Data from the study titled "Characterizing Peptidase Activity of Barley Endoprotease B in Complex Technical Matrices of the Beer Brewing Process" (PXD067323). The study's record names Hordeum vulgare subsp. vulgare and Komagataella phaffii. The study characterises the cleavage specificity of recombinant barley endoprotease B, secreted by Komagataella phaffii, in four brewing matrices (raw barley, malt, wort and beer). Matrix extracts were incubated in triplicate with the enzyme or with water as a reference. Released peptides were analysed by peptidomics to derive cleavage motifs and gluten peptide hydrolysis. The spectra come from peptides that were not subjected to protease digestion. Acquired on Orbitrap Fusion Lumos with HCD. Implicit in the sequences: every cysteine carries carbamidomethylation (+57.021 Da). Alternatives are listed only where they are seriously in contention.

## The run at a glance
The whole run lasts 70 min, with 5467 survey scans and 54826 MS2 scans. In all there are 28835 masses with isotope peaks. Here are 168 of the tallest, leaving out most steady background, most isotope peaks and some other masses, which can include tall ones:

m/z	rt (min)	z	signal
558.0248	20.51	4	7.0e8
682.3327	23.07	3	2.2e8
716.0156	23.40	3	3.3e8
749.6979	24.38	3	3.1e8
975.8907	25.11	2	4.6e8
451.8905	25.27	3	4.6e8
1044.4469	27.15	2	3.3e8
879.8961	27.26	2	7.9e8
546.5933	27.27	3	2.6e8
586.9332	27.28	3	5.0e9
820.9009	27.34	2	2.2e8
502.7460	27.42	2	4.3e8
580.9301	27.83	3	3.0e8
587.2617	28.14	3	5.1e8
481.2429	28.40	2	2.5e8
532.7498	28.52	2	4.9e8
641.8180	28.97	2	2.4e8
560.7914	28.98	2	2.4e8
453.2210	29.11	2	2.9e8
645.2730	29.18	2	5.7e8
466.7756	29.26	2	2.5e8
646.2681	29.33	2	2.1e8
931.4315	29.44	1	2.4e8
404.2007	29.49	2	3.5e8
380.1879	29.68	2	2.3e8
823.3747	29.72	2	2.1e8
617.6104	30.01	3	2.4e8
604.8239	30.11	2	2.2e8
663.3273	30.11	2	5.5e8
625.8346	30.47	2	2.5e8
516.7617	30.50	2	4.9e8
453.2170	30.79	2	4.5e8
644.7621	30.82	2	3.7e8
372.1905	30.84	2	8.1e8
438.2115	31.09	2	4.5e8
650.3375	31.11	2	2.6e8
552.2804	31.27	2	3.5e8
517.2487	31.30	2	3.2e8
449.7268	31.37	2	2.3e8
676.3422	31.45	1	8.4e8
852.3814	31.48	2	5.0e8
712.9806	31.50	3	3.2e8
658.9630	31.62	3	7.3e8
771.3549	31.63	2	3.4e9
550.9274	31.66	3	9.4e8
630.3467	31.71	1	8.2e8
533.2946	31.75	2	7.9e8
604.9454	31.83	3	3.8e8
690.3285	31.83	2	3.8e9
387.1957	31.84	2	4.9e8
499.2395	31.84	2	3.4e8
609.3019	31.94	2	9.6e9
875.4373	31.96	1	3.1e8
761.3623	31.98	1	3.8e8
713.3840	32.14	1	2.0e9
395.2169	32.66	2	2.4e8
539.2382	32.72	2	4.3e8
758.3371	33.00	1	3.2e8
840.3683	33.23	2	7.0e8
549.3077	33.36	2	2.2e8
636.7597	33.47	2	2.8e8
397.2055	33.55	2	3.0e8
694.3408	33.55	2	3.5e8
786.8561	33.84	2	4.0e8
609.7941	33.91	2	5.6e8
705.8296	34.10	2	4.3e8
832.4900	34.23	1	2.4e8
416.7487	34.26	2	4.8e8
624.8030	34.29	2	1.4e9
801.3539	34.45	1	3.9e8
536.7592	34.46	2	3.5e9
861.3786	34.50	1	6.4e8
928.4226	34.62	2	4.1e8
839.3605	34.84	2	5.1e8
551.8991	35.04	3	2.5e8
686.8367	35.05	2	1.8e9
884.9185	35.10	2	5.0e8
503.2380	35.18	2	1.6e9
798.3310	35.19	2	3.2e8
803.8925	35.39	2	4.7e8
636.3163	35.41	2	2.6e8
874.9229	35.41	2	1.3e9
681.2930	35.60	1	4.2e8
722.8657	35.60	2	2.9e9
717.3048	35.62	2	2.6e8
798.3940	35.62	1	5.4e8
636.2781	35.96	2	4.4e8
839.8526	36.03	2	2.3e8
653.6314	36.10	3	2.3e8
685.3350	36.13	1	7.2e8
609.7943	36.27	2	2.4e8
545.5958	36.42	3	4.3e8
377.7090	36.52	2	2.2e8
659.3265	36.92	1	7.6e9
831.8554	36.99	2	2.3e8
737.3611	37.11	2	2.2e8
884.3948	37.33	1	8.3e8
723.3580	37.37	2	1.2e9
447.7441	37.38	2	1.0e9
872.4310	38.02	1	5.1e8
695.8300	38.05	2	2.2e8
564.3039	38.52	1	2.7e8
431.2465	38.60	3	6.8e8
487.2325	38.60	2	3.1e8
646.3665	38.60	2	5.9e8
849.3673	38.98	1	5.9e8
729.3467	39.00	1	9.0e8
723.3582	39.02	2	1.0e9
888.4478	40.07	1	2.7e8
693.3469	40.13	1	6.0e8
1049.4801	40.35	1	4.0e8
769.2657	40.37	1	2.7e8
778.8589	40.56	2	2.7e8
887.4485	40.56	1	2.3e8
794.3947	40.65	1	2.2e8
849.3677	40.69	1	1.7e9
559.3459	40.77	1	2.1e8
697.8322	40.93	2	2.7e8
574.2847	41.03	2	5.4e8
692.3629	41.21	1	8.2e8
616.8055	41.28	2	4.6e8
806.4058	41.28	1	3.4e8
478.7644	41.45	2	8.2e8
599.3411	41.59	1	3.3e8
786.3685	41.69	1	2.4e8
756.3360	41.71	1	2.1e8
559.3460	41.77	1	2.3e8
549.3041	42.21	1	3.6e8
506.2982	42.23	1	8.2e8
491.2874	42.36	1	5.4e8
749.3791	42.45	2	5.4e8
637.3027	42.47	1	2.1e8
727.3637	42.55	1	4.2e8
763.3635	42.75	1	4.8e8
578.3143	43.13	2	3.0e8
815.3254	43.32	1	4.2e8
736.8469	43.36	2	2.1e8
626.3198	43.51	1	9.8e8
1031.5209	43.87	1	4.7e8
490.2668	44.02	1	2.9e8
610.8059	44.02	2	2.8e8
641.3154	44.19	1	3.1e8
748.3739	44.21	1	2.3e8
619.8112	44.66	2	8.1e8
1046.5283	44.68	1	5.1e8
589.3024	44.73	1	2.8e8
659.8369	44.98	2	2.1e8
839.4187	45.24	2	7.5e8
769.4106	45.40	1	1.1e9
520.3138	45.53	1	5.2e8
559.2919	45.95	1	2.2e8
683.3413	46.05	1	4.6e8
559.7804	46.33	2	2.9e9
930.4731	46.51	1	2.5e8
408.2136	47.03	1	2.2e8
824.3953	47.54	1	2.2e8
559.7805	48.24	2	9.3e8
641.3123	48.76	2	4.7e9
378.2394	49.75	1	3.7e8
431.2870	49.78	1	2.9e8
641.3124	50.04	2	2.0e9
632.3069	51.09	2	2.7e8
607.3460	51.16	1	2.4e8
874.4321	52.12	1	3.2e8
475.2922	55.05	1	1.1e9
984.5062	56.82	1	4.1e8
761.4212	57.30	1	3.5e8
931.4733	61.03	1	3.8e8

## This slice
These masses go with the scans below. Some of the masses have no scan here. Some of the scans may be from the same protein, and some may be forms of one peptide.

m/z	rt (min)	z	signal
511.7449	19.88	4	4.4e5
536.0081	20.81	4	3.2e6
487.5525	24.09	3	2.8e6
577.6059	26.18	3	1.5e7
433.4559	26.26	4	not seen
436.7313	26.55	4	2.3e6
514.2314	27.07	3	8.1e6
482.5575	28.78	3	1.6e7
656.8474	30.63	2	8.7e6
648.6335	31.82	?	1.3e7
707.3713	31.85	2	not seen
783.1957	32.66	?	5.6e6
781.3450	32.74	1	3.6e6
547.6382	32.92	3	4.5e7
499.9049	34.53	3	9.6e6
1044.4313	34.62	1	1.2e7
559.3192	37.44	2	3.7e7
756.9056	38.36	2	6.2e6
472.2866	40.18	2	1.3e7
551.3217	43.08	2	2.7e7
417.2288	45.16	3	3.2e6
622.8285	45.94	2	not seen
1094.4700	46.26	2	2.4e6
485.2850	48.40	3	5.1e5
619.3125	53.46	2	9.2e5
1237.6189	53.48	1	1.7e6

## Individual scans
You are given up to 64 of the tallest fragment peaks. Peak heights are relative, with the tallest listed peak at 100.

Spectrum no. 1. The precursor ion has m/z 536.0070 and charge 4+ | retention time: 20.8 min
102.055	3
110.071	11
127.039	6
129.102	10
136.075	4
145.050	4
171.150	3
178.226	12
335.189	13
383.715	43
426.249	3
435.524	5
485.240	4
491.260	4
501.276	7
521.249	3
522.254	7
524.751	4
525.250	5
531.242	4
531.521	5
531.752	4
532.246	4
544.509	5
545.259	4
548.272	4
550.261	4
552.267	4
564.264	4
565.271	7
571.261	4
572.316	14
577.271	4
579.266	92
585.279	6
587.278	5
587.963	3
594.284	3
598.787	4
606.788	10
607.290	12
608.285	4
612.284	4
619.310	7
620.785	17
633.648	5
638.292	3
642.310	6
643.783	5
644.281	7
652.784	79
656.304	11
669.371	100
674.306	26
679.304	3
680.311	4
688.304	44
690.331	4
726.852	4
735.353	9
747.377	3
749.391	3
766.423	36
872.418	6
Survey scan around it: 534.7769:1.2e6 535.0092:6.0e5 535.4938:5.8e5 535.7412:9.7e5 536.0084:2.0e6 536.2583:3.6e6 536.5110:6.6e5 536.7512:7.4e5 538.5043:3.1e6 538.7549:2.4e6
Fragment ions:
102.055 E immonium
110.071 H immonium
335.189 y6++
383.715 y7++
426.249 int. PATR
435.524 b13+++
501.276 y4
531.752 precursor-NH3++++
572.316 y5
579.266 b12++
643.783 b13-H2O++
644.281 b13-H2O++ 13C
652.784 b13++
669.371 y6
679.304 b14-H2O++
688.304 b14++
735.353 b6
749.391 y7-NH3
766.423 y7
872.418 b7
Peptide call: NETRPHHGGGGGM[+15.9949]APPATRQP
Reliability: 90%
Not ruled out: n/a

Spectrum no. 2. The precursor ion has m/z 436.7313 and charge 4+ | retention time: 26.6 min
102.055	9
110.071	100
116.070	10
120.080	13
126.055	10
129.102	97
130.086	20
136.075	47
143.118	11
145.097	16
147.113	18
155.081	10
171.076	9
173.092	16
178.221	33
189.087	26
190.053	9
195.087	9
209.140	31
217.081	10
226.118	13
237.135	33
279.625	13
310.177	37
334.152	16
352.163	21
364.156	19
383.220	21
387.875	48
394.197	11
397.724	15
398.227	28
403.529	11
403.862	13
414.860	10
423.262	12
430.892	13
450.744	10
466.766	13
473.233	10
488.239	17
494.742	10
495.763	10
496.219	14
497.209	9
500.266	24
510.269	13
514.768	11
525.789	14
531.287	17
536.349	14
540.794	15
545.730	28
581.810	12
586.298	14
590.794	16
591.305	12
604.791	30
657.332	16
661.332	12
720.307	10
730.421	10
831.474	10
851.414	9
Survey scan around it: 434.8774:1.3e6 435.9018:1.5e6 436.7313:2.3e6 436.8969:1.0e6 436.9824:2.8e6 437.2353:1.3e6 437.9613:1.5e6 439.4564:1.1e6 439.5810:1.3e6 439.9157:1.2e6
Fragment ions:
110.071 H immonium
129.102 y1-H2O
130.086 y1-NH3
136.075 Y immonium
147.113 y1
209.140 a2
237.135 b2
310.177 y2
334.152 b3-H2O
352.163 b3
403.529 b12+++
403.862 b12+++ 13C
423.262 y3
466.766 y8++
496.219 b5
536.349 y4
604.791 b12++
661.332 b13++
730.421 y6
831.474 y7
Peptide call: HVDSGKSTTTGHLIYK
Reliability: 99%
Not ruled out: n/a

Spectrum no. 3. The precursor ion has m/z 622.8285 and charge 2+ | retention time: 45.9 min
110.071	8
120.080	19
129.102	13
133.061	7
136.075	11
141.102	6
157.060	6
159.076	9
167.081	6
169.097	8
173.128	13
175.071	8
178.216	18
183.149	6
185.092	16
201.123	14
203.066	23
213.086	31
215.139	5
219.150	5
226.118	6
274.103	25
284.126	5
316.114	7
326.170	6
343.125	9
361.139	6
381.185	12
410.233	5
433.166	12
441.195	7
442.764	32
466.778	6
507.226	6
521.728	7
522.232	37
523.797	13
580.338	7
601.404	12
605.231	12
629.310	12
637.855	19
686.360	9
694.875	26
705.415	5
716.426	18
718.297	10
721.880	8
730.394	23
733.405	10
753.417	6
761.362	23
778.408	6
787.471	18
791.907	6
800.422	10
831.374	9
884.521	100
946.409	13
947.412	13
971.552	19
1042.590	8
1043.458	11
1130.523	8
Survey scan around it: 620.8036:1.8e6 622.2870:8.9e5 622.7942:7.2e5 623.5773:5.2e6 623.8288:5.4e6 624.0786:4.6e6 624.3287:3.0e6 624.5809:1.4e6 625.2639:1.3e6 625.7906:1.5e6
Fragment ions:
175.071 a2
203.066 b2
274.103 b3
284.126 int. PAD
343.125 b4-H2O
361.139 b4
442.764 y8++
601.404 y5
716.426 y6
787.471 y7
884.521 y8
971.552 y9
1042.590 y10
Peptide call: SDASPADTLVLR
Reliability: 99%
Not ruled out: n/a

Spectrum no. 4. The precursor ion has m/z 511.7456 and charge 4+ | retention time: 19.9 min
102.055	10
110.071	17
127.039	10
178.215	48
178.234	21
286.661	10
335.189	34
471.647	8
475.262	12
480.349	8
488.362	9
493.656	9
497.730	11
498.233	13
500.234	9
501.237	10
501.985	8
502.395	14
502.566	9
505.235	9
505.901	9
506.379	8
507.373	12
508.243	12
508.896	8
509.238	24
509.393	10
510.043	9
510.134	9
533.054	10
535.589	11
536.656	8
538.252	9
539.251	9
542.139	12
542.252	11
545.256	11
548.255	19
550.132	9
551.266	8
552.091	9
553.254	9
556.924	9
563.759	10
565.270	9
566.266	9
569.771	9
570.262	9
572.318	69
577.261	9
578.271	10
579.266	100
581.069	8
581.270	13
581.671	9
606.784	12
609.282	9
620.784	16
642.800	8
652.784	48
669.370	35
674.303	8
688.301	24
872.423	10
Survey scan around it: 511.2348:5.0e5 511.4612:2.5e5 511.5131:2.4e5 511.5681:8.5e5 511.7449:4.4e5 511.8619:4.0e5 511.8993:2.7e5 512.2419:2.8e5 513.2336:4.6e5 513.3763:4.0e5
Against scan 1, the neutral mass is about 97.05 Da lighter. Shared peaks include scan 1's b7, b12++, b13++ and b14++. Shifted by that mass, divided by the ion's charge: that scan's y5 to 475.262 (y4 here), y6 to 572.318 (y5 here), y6++ to 286.661 (y5++ here), y7 to 669.370 (y6 here), y7++ to 335.189 (y6++ here).
Fragment ions:
102.055 E immonium
110.071 H immonium
286.661 y5++
335.189 y6++
475.262 y4
501.237 b4
570.262 b12-H2O++
572.318 y5
578.271 y13-NH3++
579.266 b12++
581.270 b18+++
652.784 b13++
669.370 y6
688.301 b14++
872.423 b7
Peptide call: NETRPHHGGGGGM[+15.9949]APPATRQ
Reliability: 90%
Not ruled out: n/a

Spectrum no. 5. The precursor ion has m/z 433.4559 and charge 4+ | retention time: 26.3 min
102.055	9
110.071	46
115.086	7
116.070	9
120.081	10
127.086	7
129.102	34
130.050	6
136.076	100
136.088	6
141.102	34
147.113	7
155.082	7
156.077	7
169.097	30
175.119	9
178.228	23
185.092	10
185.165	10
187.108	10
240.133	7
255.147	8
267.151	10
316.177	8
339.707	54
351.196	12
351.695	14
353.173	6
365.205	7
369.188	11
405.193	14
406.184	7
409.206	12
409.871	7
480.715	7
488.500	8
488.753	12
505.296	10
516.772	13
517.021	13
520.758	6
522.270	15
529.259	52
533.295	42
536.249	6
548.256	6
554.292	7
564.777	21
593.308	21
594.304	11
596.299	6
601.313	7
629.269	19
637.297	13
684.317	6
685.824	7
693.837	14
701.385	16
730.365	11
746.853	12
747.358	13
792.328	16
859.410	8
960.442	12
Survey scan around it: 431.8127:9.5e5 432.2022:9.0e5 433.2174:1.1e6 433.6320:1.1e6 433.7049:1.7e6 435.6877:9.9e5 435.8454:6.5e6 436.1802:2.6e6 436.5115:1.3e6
Fragment ions:
102.055 E immonium
110.071 H immonium
136.076 Y immonium
240.133 int. APA
267.151 b5++
351.196 b7++
365.205 b3
505.296 a5
533.295 b5
701.385 b7
746.853 b15++
747.358 b15++ 13C
792.328 y8-H2O
Peptide call: RHAPAPAYGGGRDEGYG
Reliability: 90%
Not ruled out: n/a

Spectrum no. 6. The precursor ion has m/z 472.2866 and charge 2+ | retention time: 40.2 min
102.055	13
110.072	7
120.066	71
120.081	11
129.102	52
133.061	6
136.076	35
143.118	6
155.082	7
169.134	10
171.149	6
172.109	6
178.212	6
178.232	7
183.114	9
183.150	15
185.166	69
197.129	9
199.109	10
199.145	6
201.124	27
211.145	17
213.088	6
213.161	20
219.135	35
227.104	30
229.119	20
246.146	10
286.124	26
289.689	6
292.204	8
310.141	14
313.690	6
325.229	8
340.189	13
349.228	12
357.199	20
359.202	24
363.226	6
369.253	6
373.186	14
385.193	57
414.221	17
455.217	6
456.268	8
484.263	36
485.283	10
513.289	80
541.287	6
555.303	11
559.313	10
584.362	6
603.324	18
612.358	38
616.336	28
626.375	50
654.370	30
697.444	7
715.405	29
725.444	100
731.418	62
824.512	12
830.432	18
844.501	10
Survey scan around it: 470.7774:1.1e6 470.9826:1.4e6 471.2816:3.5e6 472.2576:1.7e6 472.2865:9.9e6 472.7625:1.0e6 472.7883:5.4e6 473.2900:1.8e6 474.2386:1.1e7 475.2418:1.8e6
Fragment ions:
102.055 y1-H2O
120.066 y1
155.082 int. PG
171.149 int. VV-CO
185.166 a2
199.145 int. VV
201.124 y2-H2O
211.145 b4-NH3++
213.161 b2
219.135 y2
286.124 int. PGM
313.690 b6++
363.226 b7++
385.193 int. PGMV
414.221 int. KPGM
484.263 int. PGMVV
603.324 y6
626.375 b6
697.444 a7
725.444 b7
731.418 y7
824.512 b8
844.501 y8
Peptide call: VIKPGMVVT
Reliability: 99%
Not ruled out: n/a

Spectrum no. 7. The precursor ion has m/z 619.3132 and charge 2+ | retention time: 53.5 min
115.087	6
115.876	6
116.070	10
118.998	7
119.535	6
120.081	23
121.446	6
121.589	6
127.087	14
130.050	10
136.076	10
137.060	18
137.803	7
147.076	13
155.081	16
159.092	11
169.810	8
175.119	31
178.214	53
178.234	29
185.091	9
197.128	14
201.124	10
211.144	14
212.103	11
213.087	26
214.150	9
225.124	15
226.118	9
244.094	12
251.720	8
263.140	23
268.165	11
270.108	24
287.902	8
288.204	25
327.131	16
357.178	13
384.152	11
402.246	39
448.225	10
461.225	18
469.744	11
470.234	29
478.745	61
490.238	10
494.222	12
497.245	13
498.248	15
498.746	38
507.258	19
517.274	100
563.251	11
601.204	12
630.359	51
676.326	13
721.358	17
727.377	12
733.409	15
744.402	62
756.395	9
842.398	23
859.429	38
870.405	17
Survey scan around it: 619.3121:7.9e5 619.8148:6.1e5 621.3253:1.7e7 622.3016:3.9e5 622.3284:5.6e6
Fragment ions:
127.087 int. GP-CO
155.081 int. GP
175.119 y1
185.091 int. PD-CO
197.128 a2
213.087 int. PD
225.124 b2
268.165 int. LGP
270.108 int. GPD
288.204 y2
327.131 int. PDN
384.152 int. GPDN
402.246 y3
469.744 y8-H2O++
470.234 y8-NH3++
478.745 y8++
494.222 b5
498.248 y9-H2O++
498.746 y9-NH3++
507.258 y9++
517.274 y4
630.359 y5
721.358 b7
727.377 y6-NH3
744.402 y6
842.398 y7-NH3
859.429 y7
Peptide call: [-17.0265]-QLGPDNLDNLR
Reliability: 99%
Not ruled out: n/a

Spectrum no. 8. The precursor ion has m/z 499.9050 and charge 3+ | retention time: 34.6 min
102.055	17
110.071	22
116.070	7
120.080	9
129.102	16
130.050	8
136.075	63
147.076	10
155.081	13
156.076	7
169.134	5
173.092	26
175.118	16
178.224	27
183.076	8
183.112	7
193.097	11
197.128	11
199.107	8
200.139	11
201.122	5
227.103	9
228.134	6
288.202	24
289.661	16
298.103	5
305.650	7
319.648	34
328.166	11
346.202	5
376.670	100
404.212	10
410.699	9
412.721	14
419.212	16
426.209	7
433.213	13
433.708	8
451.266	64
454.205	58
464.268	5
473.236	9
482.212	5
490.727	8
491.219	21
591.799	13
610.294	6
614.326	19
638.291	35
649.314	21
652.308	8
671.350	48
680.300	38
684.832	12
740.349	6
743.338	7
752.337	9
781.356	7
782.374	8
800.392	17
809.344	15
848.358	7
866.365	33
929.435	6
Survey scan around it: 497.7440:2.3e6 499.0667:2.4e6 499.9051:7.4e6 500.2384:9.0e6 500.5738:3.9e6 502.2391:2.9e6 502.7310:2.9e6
Fragment ions:
102.055 a1
136.075 Y immonium
173.092 a2
175.118 y1
183.076 b2-H2O
199.107 int. PE-CO
227.103 int. PE
288.202 y2
298.103 b3-H2O
433.213 y10+++
451.266 y3
454.205 b4-H2O
591.799 y9++
614.326 y4
649.314 y10++
671.350 y5
680.300 b6-H2O
684.832 y11++
782.374 y6-H2O
800.392 y6
809.344 b7-H2O
866.365 b8-H2O
929.435 y7
Peptide call: EADRPEEGYYIR
Reliability: 99%
Not ruled out: n/a

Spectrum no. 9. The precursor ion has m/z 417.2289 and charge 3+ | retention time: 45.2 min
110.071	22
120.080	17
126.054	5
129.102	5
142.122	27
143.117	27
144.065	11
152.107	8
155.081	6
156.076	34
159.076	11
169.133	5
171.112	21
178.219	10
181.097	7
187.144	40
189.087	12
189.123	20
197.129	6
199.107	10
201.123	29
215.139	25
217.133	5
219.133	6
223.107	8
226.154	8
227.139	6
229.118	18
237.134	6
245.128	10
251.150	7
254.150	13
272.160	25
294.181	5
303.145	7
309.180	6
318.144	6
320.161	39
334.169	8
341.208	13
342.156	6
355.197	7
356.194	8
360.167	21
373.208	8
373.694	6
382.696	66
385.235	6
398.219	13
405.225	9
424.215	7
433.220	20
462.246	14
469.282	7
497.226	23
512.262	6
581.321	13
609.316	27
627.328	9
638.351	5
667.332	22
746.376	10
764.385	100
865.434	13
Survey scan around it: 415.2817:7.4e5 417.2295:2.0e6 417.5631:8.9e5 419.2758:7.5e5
Fragment ions:
110.071 H immonium
120.080 F immonium
143.117 int. GL-CO
155.081 int. PG
156.076 y1
159.076 int. TG
171.112 int. GL
181.097 int. TP-H2O
187.144 a2
197.129 b2-H2O
199.107 int. TP
215.139 b2
251.150 int. LH
254.150 b3-H2O
272.160 b3
303.145 y2
334.169 y6++
342.156 y3-H2O
360.167 y3
373.208 int. TGLT
382.696 y7++
405.225 int. PGLH
424.215 y8-H2O++
433.220 y8++
462.246 int. PGLHG
497.226 y4
609.316 int. PGLHGF
667.332 y6
764.385 y7
865.434 y8
Peptide call: ITGLTPGLHGFH
Reliability: 99%
Not ruled out: n/a

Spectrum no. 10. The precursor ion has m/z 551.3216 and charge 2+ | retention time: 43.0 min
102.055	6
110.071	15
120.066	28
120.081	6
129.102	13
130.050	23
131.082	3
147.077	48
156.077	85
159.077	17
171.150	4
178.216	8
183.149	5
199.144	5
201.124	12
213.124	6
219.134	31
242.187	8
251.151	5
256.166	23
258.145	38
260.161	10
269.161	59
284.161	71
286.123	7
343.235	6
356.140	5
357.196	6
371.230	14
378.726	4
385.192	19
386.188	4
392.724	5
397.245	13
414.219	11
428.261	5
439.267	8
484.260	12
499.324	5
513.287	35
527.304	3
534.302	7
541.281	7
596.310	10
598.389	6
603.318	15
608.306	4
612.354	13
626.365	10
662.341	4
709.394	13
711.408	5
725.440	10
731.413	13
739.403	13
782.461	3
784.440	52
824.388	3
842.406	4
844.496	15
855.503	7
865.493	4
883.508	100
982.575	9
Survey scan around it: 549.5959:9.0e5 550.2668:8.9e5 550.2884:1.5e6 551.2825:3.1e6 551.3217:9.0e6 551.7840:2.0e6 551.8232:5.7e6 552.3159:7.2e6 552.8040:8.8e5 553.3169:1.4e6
Compared with scan 6, the neutral mass is about 158.07 Da heavier. The peaks in common include that scan's y1, y2, y6, y7 and y8. Moved by the same mass, divided by the ion's charge: that scan's b2 to 371.230 (b4 here), b6 to 784.440 (b8 here), b6++ to 392.724 (b8++ here), b7 to 883.508 (b9 here), b8 to 982.575 (b10 here).
Fragment ions:
102.055 y1-H2O
120.066 y1
131.082 a2
159.077 b2
201.124 y2-H2O
219.134 y2
258.145 b3
286.123 int. PGM
343.235 a4
371.230 b4
385.192 int. PGMV
392.724 b8++
414.219 int. KPGM
484.260 int. PGMVV
499.324 b5
603.318 y6
731.413 y7
784.440 b8
844.496 y8
865.493 b9-H2O
883.508 b9
982.575 b10
Peptide call: TGVIKPGMVVT
Reliability: 99%
Not ruled out: n/a

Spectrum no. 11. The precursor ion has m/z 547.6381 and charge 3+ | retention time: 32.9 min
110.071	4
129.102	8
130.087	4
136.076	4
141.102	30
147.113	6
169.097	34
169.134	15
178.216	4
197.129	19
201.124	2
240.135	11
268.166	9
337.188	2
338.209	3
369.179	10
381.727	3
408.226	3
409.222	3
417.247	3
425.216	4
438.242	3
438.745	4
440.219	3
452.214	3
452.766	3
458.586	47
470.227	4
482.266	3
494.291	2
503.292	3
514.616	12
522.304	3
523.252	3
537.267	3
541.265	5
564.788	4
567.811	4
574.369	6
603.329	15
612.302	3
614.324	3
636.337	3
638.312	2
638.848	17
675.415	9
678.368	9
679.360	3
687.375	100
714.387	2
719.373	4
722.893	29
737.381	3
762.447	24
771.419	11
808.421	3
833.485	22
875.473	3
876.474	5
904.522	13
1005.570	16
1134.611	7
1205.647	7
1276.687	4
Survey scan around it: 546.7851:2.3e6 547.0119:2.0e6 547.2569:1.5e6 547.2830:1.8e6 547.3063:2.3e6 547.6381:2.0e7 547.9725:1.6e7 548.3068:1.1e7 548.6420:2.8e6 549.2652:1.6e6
Fragment ions:
129.102 y1-H2O
130.087 y1-NH3
141.102 int. PA-CO
147.113 y1
169.097 int. PA
169.134 a2
197.129 b2
201.124 int. TV
240.135 int. APA
268.166 b3
337.188 int. PAPA
338.209 y6++
369.179 int. PAAE
381.727 y7++
408.226 int. PAPAA
417.247 y8++
452.766 y9++
458.586 y14+++
470.227 int. PAAET
482.266 y15+++
503.292 y10++
514.616 y16+++
537.267 int. PAPAAE
541.265 int. PAAETA
567.811 y11++
574.369 y5
603.329 y12++
636.337 b7
638.848 y13++
675.415 y6
678.368 y14-H2O++
687.375 y14++
719.373 b8-H2O
722.893 y15++
737.381 b8
762.447 y7
771.419 y16++
808.421 b9
833.485 y8
904.522 y9
1005.570 y10
1134.611 y11
1205.647 y12
1276.687 y13
Peptide call: VPAPAAETAASTARTVK
Reliability: 99%
Not ruled out: n/a

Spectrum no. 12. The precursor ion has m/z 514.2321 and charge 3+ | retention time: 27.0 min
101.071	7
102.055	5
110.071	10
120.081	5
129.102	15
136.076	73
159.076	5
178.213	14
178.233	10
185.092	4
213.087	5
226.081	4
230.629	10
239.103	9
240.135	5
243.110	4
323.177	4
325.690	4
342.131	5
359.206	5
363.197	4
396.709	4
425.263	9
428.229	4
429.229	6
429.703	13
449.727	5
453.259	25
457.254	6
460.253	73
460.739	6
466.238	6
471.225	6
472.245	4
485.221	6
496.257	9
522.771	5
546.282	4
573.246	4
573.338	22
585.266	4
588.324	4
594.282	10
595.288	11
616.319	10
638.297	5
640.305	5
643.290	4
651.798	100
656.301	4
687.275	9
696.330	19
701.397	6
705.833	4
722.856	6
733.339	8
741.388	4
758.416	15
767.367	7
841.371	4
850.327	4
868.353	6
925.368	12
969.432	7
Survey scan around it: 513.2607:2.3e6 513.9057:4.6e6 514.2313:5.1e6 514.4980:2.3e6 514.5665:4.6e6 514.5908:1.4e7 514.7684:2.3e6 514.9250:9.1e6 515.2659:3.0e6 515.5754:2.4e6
Fragment ions:
102.055 E immonium
136.076 Y immonium
239.103 y2
240.135 int. APA
425.263 a5
453.259 b5
472.245 b10++
588.324 a6
594.282 b12++
616.319 b6
643.290 b13-NH3++
651.798 b13++
733.339 b14++
850.327 y8-H2O
868.353 y8
925.368 y9
Peptide call: GRAPAYGGGREDDYG
Reliability: 99%
Not ruled out: n/a

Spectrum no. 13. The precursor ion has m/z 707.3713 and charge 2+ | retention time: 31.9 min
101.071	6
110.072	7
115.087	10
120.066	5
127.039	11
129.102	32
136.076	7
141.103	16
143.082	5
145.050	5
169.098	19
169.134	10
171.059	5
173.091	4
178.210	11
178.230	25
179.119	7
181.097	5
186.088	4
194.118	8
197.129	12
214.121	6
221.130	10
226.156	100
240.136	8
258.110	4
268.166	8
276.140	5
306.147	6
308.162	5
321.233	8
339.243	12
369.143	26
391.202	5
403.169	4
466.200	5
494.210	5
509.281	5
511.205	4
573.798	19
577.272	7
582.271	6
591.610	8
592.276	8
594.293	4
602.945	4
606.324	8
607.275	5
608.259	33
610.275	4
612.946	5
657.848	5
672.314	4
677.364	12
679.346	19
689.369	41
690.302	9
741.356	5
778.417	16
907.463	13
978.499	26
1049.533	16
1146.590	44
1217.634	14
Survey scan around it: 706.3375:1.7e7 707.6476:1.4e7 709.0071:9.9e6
Against scan 11, this peptide measures about 227.16 Da lighter. The peaks in common include scan 11's b2 and b3. Shifted by that mass: scan 11's y8 to 606.324 (y6 here), y9 to 677.364 (y7 here), y10 to 778.417 (y8 here), y11 to 907.463 (y9 here), y12 to 978.499 (y10 here).
Fragment ions:
120.066 y1
169.134 a2
179.119 b2-H2O
197.129 b2
240.136 int. APA
268.166 b3
573.798 y12++
606.324 y6
657.848 y14++
677.364 y7
778.417 y8
907.463 y9
978.499 y10
1049.533 y11
1146.590 y12
1217.634 y13
Peptide call: VPAPAAETAASTART
Reliability: 99%
Not ruled out: n/a

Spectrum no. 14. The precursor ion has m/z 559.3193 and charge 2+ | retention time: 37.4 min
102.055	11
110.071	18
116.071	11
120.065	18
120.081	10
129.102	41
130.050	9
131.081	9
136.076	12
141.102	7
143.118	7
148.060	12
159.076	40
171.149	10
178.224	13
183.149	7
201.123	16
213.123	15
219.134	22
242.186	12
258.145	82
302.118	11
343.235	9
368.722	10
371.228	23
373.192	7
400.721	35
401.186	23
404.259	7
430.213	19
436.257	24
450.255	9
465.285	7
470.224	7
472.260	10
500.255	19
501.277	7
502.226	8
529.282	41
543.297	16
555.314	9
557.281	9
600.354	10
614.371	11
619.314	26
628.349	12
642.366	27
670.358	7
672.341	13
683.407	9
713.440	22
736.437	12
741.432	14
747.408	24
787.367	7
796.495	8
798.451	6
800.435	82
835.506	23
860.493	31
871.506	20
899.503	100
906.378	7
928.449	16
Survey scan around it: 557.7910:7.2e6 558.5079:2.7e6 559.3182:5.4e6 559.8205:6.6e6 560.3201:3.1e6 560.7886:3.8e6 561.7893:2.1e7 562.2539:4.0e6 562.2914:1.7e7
Against scan 10, the neutral mass is about 16.00 Da heavier. Shared peaks include that scan's b2, b3, b4, y1 and y2. Moved by the same mass, divided by the ion's charge: that scan's b8 to 800.435, b8++ to 400.721, b9 to 899.503, y6 to 619.314, y7 to 747.408.
Fragment ions:
102.055 y1-H2O
120.065 y1
131.081 a2
159.076 b2
201.123 y2-H2O
219.134 y2
242.186 int. IK
258.145 b3
302.118 int. PGM[+15.9949]
343.235 a4
371.228 b4
400.721 b8++
401.186 int. PGM[+15.9949]V
430.213 int. KPGM[+15.9949]
450.255 b9++
500.255 int. PGM[+15.9949]VV
555.314 y6-CH4SO
619.314 y6
683.407 y7-CH4SO
736.437 b8-CH4SO
747.408 y7
796.495 y8-CH4SO
800.435 b8
835.506 b9-CH4SO
860.493 y8
871.506 a9
899.503 b9
Peptide call: TGVIKPGM[+15.9949]VVT
Reliability: 95%
Not ruled out: n/a

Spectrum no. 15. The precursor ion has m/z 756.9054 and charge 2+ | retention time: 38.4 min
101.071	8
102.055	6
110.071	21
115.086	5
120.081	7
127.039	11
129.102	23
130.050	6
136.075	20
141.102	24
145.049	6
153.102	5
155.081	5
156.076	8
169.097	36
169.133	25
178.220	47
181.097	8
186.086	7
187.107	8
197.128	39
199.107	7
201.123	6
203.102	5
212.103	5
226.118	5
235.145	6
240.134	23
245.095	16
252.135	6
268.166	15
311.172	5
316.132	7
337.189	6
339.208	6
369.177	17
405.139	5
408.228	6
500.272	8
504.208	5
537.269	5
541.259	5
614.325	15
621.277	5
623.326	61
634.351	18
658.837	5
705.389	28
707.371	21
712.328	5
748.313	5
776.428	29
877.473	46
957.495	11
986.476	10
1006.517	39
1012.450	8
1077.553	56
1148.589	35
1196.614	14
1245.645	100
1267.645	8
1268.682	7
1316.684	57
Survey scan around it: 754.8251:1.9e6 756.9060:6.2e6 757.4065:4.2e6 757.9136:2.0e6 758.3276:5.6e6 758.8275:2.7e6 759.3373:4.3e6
Compared with scan 13, the neutral mass is about 99.07 Da heavier. The peaks in common include scan 13's b2 and b3. Shifted by that mass: scan 13's y6 to 705.389 (y7 here), y7 to 776.428 (y8 here), y8 to 877.473 (y9 here), y9 to 1006.517 (y10 here), y10 to 1077.553 (y11 here).
Fragment ions:
102.055 E immonium
141.102 int. PA-CO
169.097 int. PA
169.133 a2
197.128 b2
201.123 y2-H2O
240.134 int. APA
268.166 b3
311.172 int. APAA
337.189 int. PAPA
369.177 int. PAAE
537.269 int. PAPAAE
541.259 int. PAAETA
614.325 y13-H2O++
623.326 y13++
634.351 y6
658.837 y14++
705.389 y7
707.371 y15++
776.428 y8
877.473 y9
1006.517 y10
1077.553 y11
1148.589 y12
1245.645 y13
1316.684 y14
Peptide call: VPAPAAETAASTARTV
Reliability: 99%
Not ruled out: n/a

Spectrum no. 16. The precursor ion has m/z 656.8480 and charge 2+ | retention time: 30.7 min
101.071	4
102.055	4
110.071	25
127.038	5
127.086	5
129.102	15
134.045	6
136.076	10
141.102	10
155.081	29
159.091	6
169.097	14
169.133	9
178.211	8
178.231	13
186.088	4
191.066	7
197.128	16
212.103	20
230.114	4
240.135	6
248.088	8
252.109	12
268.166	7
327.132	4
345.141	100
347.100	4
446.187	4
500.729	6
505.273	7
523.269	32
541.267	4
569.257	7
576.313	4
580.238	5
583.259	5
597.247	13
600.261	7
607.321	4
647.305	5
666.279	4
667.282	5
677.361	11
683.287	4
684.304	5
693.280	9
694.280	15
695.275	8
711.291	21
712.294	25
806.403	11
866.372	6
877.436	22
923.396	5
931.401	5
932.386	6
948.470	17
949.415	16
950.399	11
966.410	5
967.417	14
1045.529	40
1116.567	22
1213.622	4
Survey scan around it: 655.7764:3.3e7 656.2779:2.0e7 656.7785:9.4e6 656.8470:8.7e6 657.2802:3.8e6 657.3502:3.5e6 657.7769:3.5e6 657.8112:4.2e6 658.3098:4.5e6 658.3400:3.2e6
Against scan 13, this peptide measures about 101.05 Da lighter. Recurring here: that scan's b2 and b3. Shifted by that mass: that scan's y6 to 505.273 (y5 here), y7 to 576.313 (y6 here), y8 to 677.361 (y7 here), y9 to 806.403 (y8 here), y10 to 877.436 (y9 here).
Fragment ions:
102.055 E immonium
169.133 a2
197.128 b2
212.103 int. AAS-H2O
230.114 int. AAS
240.135 int. APA
268.166 b3
505.273 y5
523.269 y11++
576.313 y6
677.361 y7
806.403 y8
877.436 y9
948.470 y10
1045.529 y11
1116.567 y12
1213.622 y13
Peptide call: VPAPAAETAASTAR
Reliability: 99%
Not ruled out: n/a

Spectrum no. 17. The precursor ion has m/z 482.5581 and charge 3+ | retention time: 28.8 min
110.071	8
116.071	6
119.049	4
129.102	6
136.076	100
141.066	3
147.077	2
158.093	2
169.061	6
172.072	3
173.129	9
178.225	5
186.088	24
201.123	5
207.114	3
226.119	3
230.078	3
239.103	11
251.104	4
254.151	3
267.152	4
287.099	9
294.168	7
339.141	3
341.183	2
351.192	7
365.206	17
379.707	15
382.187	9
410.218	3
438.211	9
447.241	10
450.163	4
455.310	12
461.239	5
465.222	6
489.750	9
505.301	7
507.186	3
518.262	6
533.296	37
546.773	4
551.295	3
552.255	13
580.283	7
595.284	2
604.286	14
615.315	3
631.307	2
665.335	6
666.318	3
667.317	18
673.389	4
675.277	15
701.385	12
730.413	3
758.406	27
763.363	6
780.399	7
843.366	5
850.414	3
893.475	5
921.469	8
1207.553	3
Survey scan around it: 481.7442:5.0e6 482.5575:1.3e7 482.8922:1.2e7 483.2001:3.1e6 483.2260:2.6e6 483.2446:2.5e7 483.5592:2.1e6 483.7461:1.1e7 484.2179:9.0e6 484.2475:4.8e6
Fragment ions:
110.071 H immonium
136.076 Y immonium
172.072 int. GGG
226.119 int. PAG
230.078 int. GGD
239.103 y2
267.152 b5++
287.099 int. GGGD
294.168 b2
365.206 b3
379.707 b8++
450.163 y5-H2O
461.239 b9++
489.750 b10++
505.301 a5
507.186 y6-H2O
518.262 b11++
533.296 b5
546.773 b12++
595.284 b13-H2O++
604.286 b13++
673.389 a7
701.385 b7
730.413 a8
758.406 b8
893.475 a9
921.469 b9
1207.553 b13
Peptide call: RHAPAPAGYGGGDYG
Reliability: 99%
Not ruled out: n/a

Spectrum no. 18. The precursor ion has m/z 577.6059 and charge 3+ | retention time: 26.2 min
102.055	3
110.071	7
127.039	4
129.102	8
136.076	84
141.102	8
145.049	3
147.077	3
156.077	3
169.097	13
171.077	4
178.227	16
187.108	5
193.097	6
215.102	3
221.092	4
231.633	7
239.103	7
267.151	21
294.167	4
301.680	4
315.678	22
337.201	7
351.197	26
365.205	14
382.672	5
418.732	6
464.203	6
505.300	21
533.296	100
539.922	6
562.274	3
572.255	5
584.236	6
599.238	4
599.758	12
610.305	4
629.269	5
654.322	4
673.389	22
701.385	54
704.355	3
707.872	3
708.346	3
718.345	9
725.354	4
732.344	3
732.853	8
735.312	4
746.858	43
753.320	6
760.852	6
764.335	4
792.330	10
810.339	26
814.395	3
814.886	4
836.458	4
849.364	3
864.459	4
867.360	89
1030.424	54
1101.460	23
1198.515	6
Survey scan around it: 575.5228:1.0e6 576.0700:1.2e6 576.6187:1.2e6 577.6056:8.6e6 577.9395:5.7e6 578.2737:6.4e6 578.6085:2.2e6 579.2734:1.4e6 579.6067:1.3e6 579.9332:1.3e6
Same neutral mass as scan 5, in a different charge state and at about the same time. The peaks in common include scan 5's b3, b5, b5++, b7, b7++ and b15++.
Fragment ions:
102.055 E immonium
110.071 H immonium
136.076 Y immonium
141.102 int. AP-CO
169.097 int. AP
221.092 y2-H2O
231.633 b4++
239.103 y2
267.151 b5++
294.167 b2
315.678 b6++
351.197 b7++
365.205 b3
505.300 a5
533.296 b5
599.758 y12++
673.389 a7
701.385 b7
718.345 b14++
735.312 y7-H2O
746.858 b15++
753.320 y7
792.330 y8-H2O
810.339 y8
867.360 y9
1030.424 y10
1101.460 y11
1198.515 y12
Peptide call: RHAPAPAYGGGRDEGYG
Reliability: 99%
Not ruled out: n/a

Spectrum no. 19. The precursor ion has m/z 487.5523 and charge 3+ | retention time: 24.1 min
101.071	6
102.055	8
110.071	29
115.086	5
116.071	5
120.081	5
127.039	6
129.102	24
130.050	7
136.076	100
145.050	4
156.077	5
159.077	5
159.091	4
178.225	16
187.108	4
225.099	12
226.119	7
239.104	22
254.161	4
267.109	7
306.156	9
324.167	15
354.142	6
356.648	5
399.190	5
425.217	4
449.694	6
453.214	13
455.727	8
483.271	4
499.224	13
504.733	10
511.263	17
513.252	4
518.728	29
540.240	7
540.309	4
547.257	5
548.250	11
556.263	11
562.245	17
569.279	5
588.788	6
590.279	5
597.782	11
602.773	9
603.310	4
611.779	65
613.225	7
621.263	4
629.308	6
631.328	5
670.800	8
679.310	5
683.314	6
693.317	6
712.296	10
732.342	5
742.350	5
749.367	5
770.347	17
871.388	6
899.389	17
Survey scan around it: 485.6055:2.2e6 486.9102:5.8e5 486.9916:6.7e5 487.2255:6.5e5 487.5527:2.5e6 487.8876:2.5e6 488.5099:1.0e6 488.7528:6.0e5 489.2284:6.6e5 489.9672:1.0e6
Fragment ions:
101.071 Q immonium
102.055 E immonium
110.071 H immonium
136.076 Y immonium
187.108 b2
225.099 int. SH
226.119 int. PQ
239.104 y2
254.161 int. RP
267.109 int. HE
306.156 b3-H2O
324.167 b3
354.142 int. SHE
356.648 b7++
425.217 a4
453.214 b4
499.224 b9++
504.733 y9++
511.263 int. ERPQ
540.240 b5
602.773 b11-H2O++
611.779 b11++
693.317 b12++
712.296 b7
732.342 y6-NH3
749.367 y6
Peptide call: VSHESGDERPQYG
Reliability: 99%
Not ruled out: n/a

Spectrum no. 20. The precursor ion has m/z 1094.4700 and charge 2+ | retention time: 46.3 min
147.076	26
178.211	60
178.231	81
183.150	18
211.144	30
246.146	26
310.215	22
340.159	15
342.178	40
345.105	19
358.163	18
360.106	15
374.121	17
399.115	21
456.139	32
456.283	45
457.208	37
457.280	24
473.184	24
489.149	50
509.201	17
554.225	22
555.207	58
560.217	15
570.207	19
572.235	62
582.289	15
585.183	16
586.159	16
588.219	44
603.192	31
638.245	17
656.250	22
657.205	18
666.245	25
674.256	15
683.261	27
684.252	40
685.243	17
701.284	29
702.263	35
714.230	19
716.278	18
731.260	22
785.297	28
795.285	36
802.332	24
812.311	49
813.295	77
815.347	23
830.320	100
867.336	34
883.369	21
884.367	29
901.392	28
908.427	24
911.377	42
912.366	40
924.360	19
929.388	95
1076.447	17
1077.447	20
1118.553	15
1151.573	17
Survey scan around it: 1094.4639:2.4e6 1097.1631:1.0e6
Fragment ions: no assignments
Peptide call: no peptide assigned

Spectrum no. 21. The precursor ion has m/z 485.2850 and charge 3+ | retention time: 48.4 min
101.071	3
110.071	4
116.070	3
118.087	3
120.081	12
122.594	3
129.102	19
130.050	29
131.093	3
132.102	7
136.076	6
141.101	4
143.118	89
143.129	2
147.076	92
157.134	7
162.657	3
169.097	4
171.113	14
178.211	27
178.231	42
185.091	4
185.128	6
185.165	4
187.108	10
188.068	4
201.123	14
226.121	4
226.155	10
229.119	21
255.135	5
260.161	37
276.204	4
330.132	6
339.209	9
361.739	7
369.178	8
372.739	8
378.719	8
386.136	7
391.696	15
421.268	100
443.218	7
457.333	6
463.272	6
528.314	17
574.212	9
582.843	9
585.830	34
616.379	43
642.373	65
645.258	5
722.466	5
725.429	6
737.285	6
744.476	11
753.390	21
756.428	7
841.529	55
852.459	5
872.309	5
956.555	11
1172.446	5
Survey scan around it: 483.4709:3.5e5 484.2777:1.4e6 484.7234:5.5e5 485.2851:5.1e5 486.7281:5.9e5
Fragment ions:
143.118 a2
171.113 b2
201.123 int. ID-CO
226.155 int. PK
229.119 int. ID
330.132 int. DVD
372.739 y7++
421.268 y8++
443.218 int. IDVD
528.314 y10++
585.830 y11++
616.379 y6
642.373 y12++
744.476 y7
841.529 y8
956.555 y9
Peptide call: GIIDVDPKGGRLIT
Reliability: 99%
Not ruled out: n/a

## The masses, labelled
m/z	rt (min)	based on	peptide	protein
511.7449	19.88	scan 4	NETRPHHGGGGGM[+15.9949]APPATRQ	Uncharacterized protein (A0A8I6WYV1)
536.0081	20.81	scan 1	NETRPHHGGGGGM[+15.9949]APPATRQP	Uncharacterized protein (A0A8I6WYV1)
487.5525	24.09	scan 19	VSHESGDERPQYG	Uncharacterized protein (A0A8I6WYV1)
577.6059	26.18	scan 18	RHAPAPAYGGGRDEGYG	Uncharacterized protein (A0A8I6WYV1)
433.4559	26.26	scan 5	RHAPAPAYGGGRDEGYG	Uncharacterized protein (A0A8I6WYV1)
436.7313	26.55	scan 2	HVDSGKSTTTGHLIYK	Elongation factor 1-alpha (F2CRH2)
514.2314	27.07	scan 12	GRAPAYGGGREDDYG	Uncharacterized protein (A0A8I6WYV1)
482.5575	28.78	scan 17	RHAPAPAGYGGGDYG	Uncharacterized protein (A0A8I6WYV1)
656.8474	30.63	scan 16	VPAPAAETAASTAR	Predicted protein (F2E598)
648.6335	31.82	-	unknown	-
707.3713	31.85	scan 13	VPAPAAETAASTART	Predicted protein (F2E598)
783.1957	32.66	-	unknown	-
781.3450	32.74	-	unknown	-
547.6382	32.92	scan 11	VPAPAAETAASTARTVK	Predicted protein (F2E598)
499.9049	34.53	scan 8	EADRPEEGYYIR	Glucose-1-phosphate adenylyltransferase (A0A2P1AB13)
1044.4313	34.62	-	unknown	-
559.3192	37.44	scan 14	TGVIKPGM[+15.9949]VVT	Elongation factor 1-alpha (F2CRH2)
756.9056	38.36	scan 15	VPAPAAETAASTARTV	Predicted protein (F2E598)
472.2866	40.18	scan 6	VIKPGMVVT	Elongation factor 1-alpha (F2CRH2)
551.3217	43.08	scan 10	TGVIKPGMVVT	Elongation factor 1-alpha (F2CRH2)
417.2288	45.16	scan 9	ITGLTPGLHGFH	Sod1
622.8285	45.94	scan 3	SDASPADTLVLR	Glucose-1-phosphate adenylyltransferase (A0A2P1AB13)
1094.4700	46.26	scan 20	unknown	-
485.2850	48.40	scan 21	GIIDVDPKGGRLIT	Predicted protein (F2E598)
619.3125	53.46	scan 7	[-17.0265]-QLGPDNLDNLR	Nascent polypeptide-associated complex subunit beta (F2E6A1)
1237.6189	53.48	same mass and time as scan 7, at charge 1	[-17.0265]-QLGPDNLDNLR	Nascent polypeptide-associated complex subunit beta (F2E6A1)

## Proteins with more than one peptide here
- Scans 1, 4, 5, 12, 17, 18 and 19: 6 peptides of Uncharacterized protein (LOC123442714, A0A8I6WYV1, Hordeum vulgare). These scans cover residues 105-119, 150-181, 191-203 and 207-227 of its 378 residues.
- Scans 2, 6, 10 and 14: 3 peptides of Elongation factor 1-alpha (LOC123448935, F2CRH2, Hordeum vulgare). These scans cover residues 15-30 and 257-267 of its 447 residues.
- Scans 3 and 8: 2 peptides of Glucose-1-phosphate adenylyltransferase (A0A2P1AB13, Hordeum vulgare). These scans cover residues 67-78 and 494-505 of its 523 residues.
- Scans 11, 13, 15, 16 and 21: 5 peptides of Predicted protein (F2E598, Hordeum vulgare). These scans cover residues 4-20 and 124-137 of its 155 residues.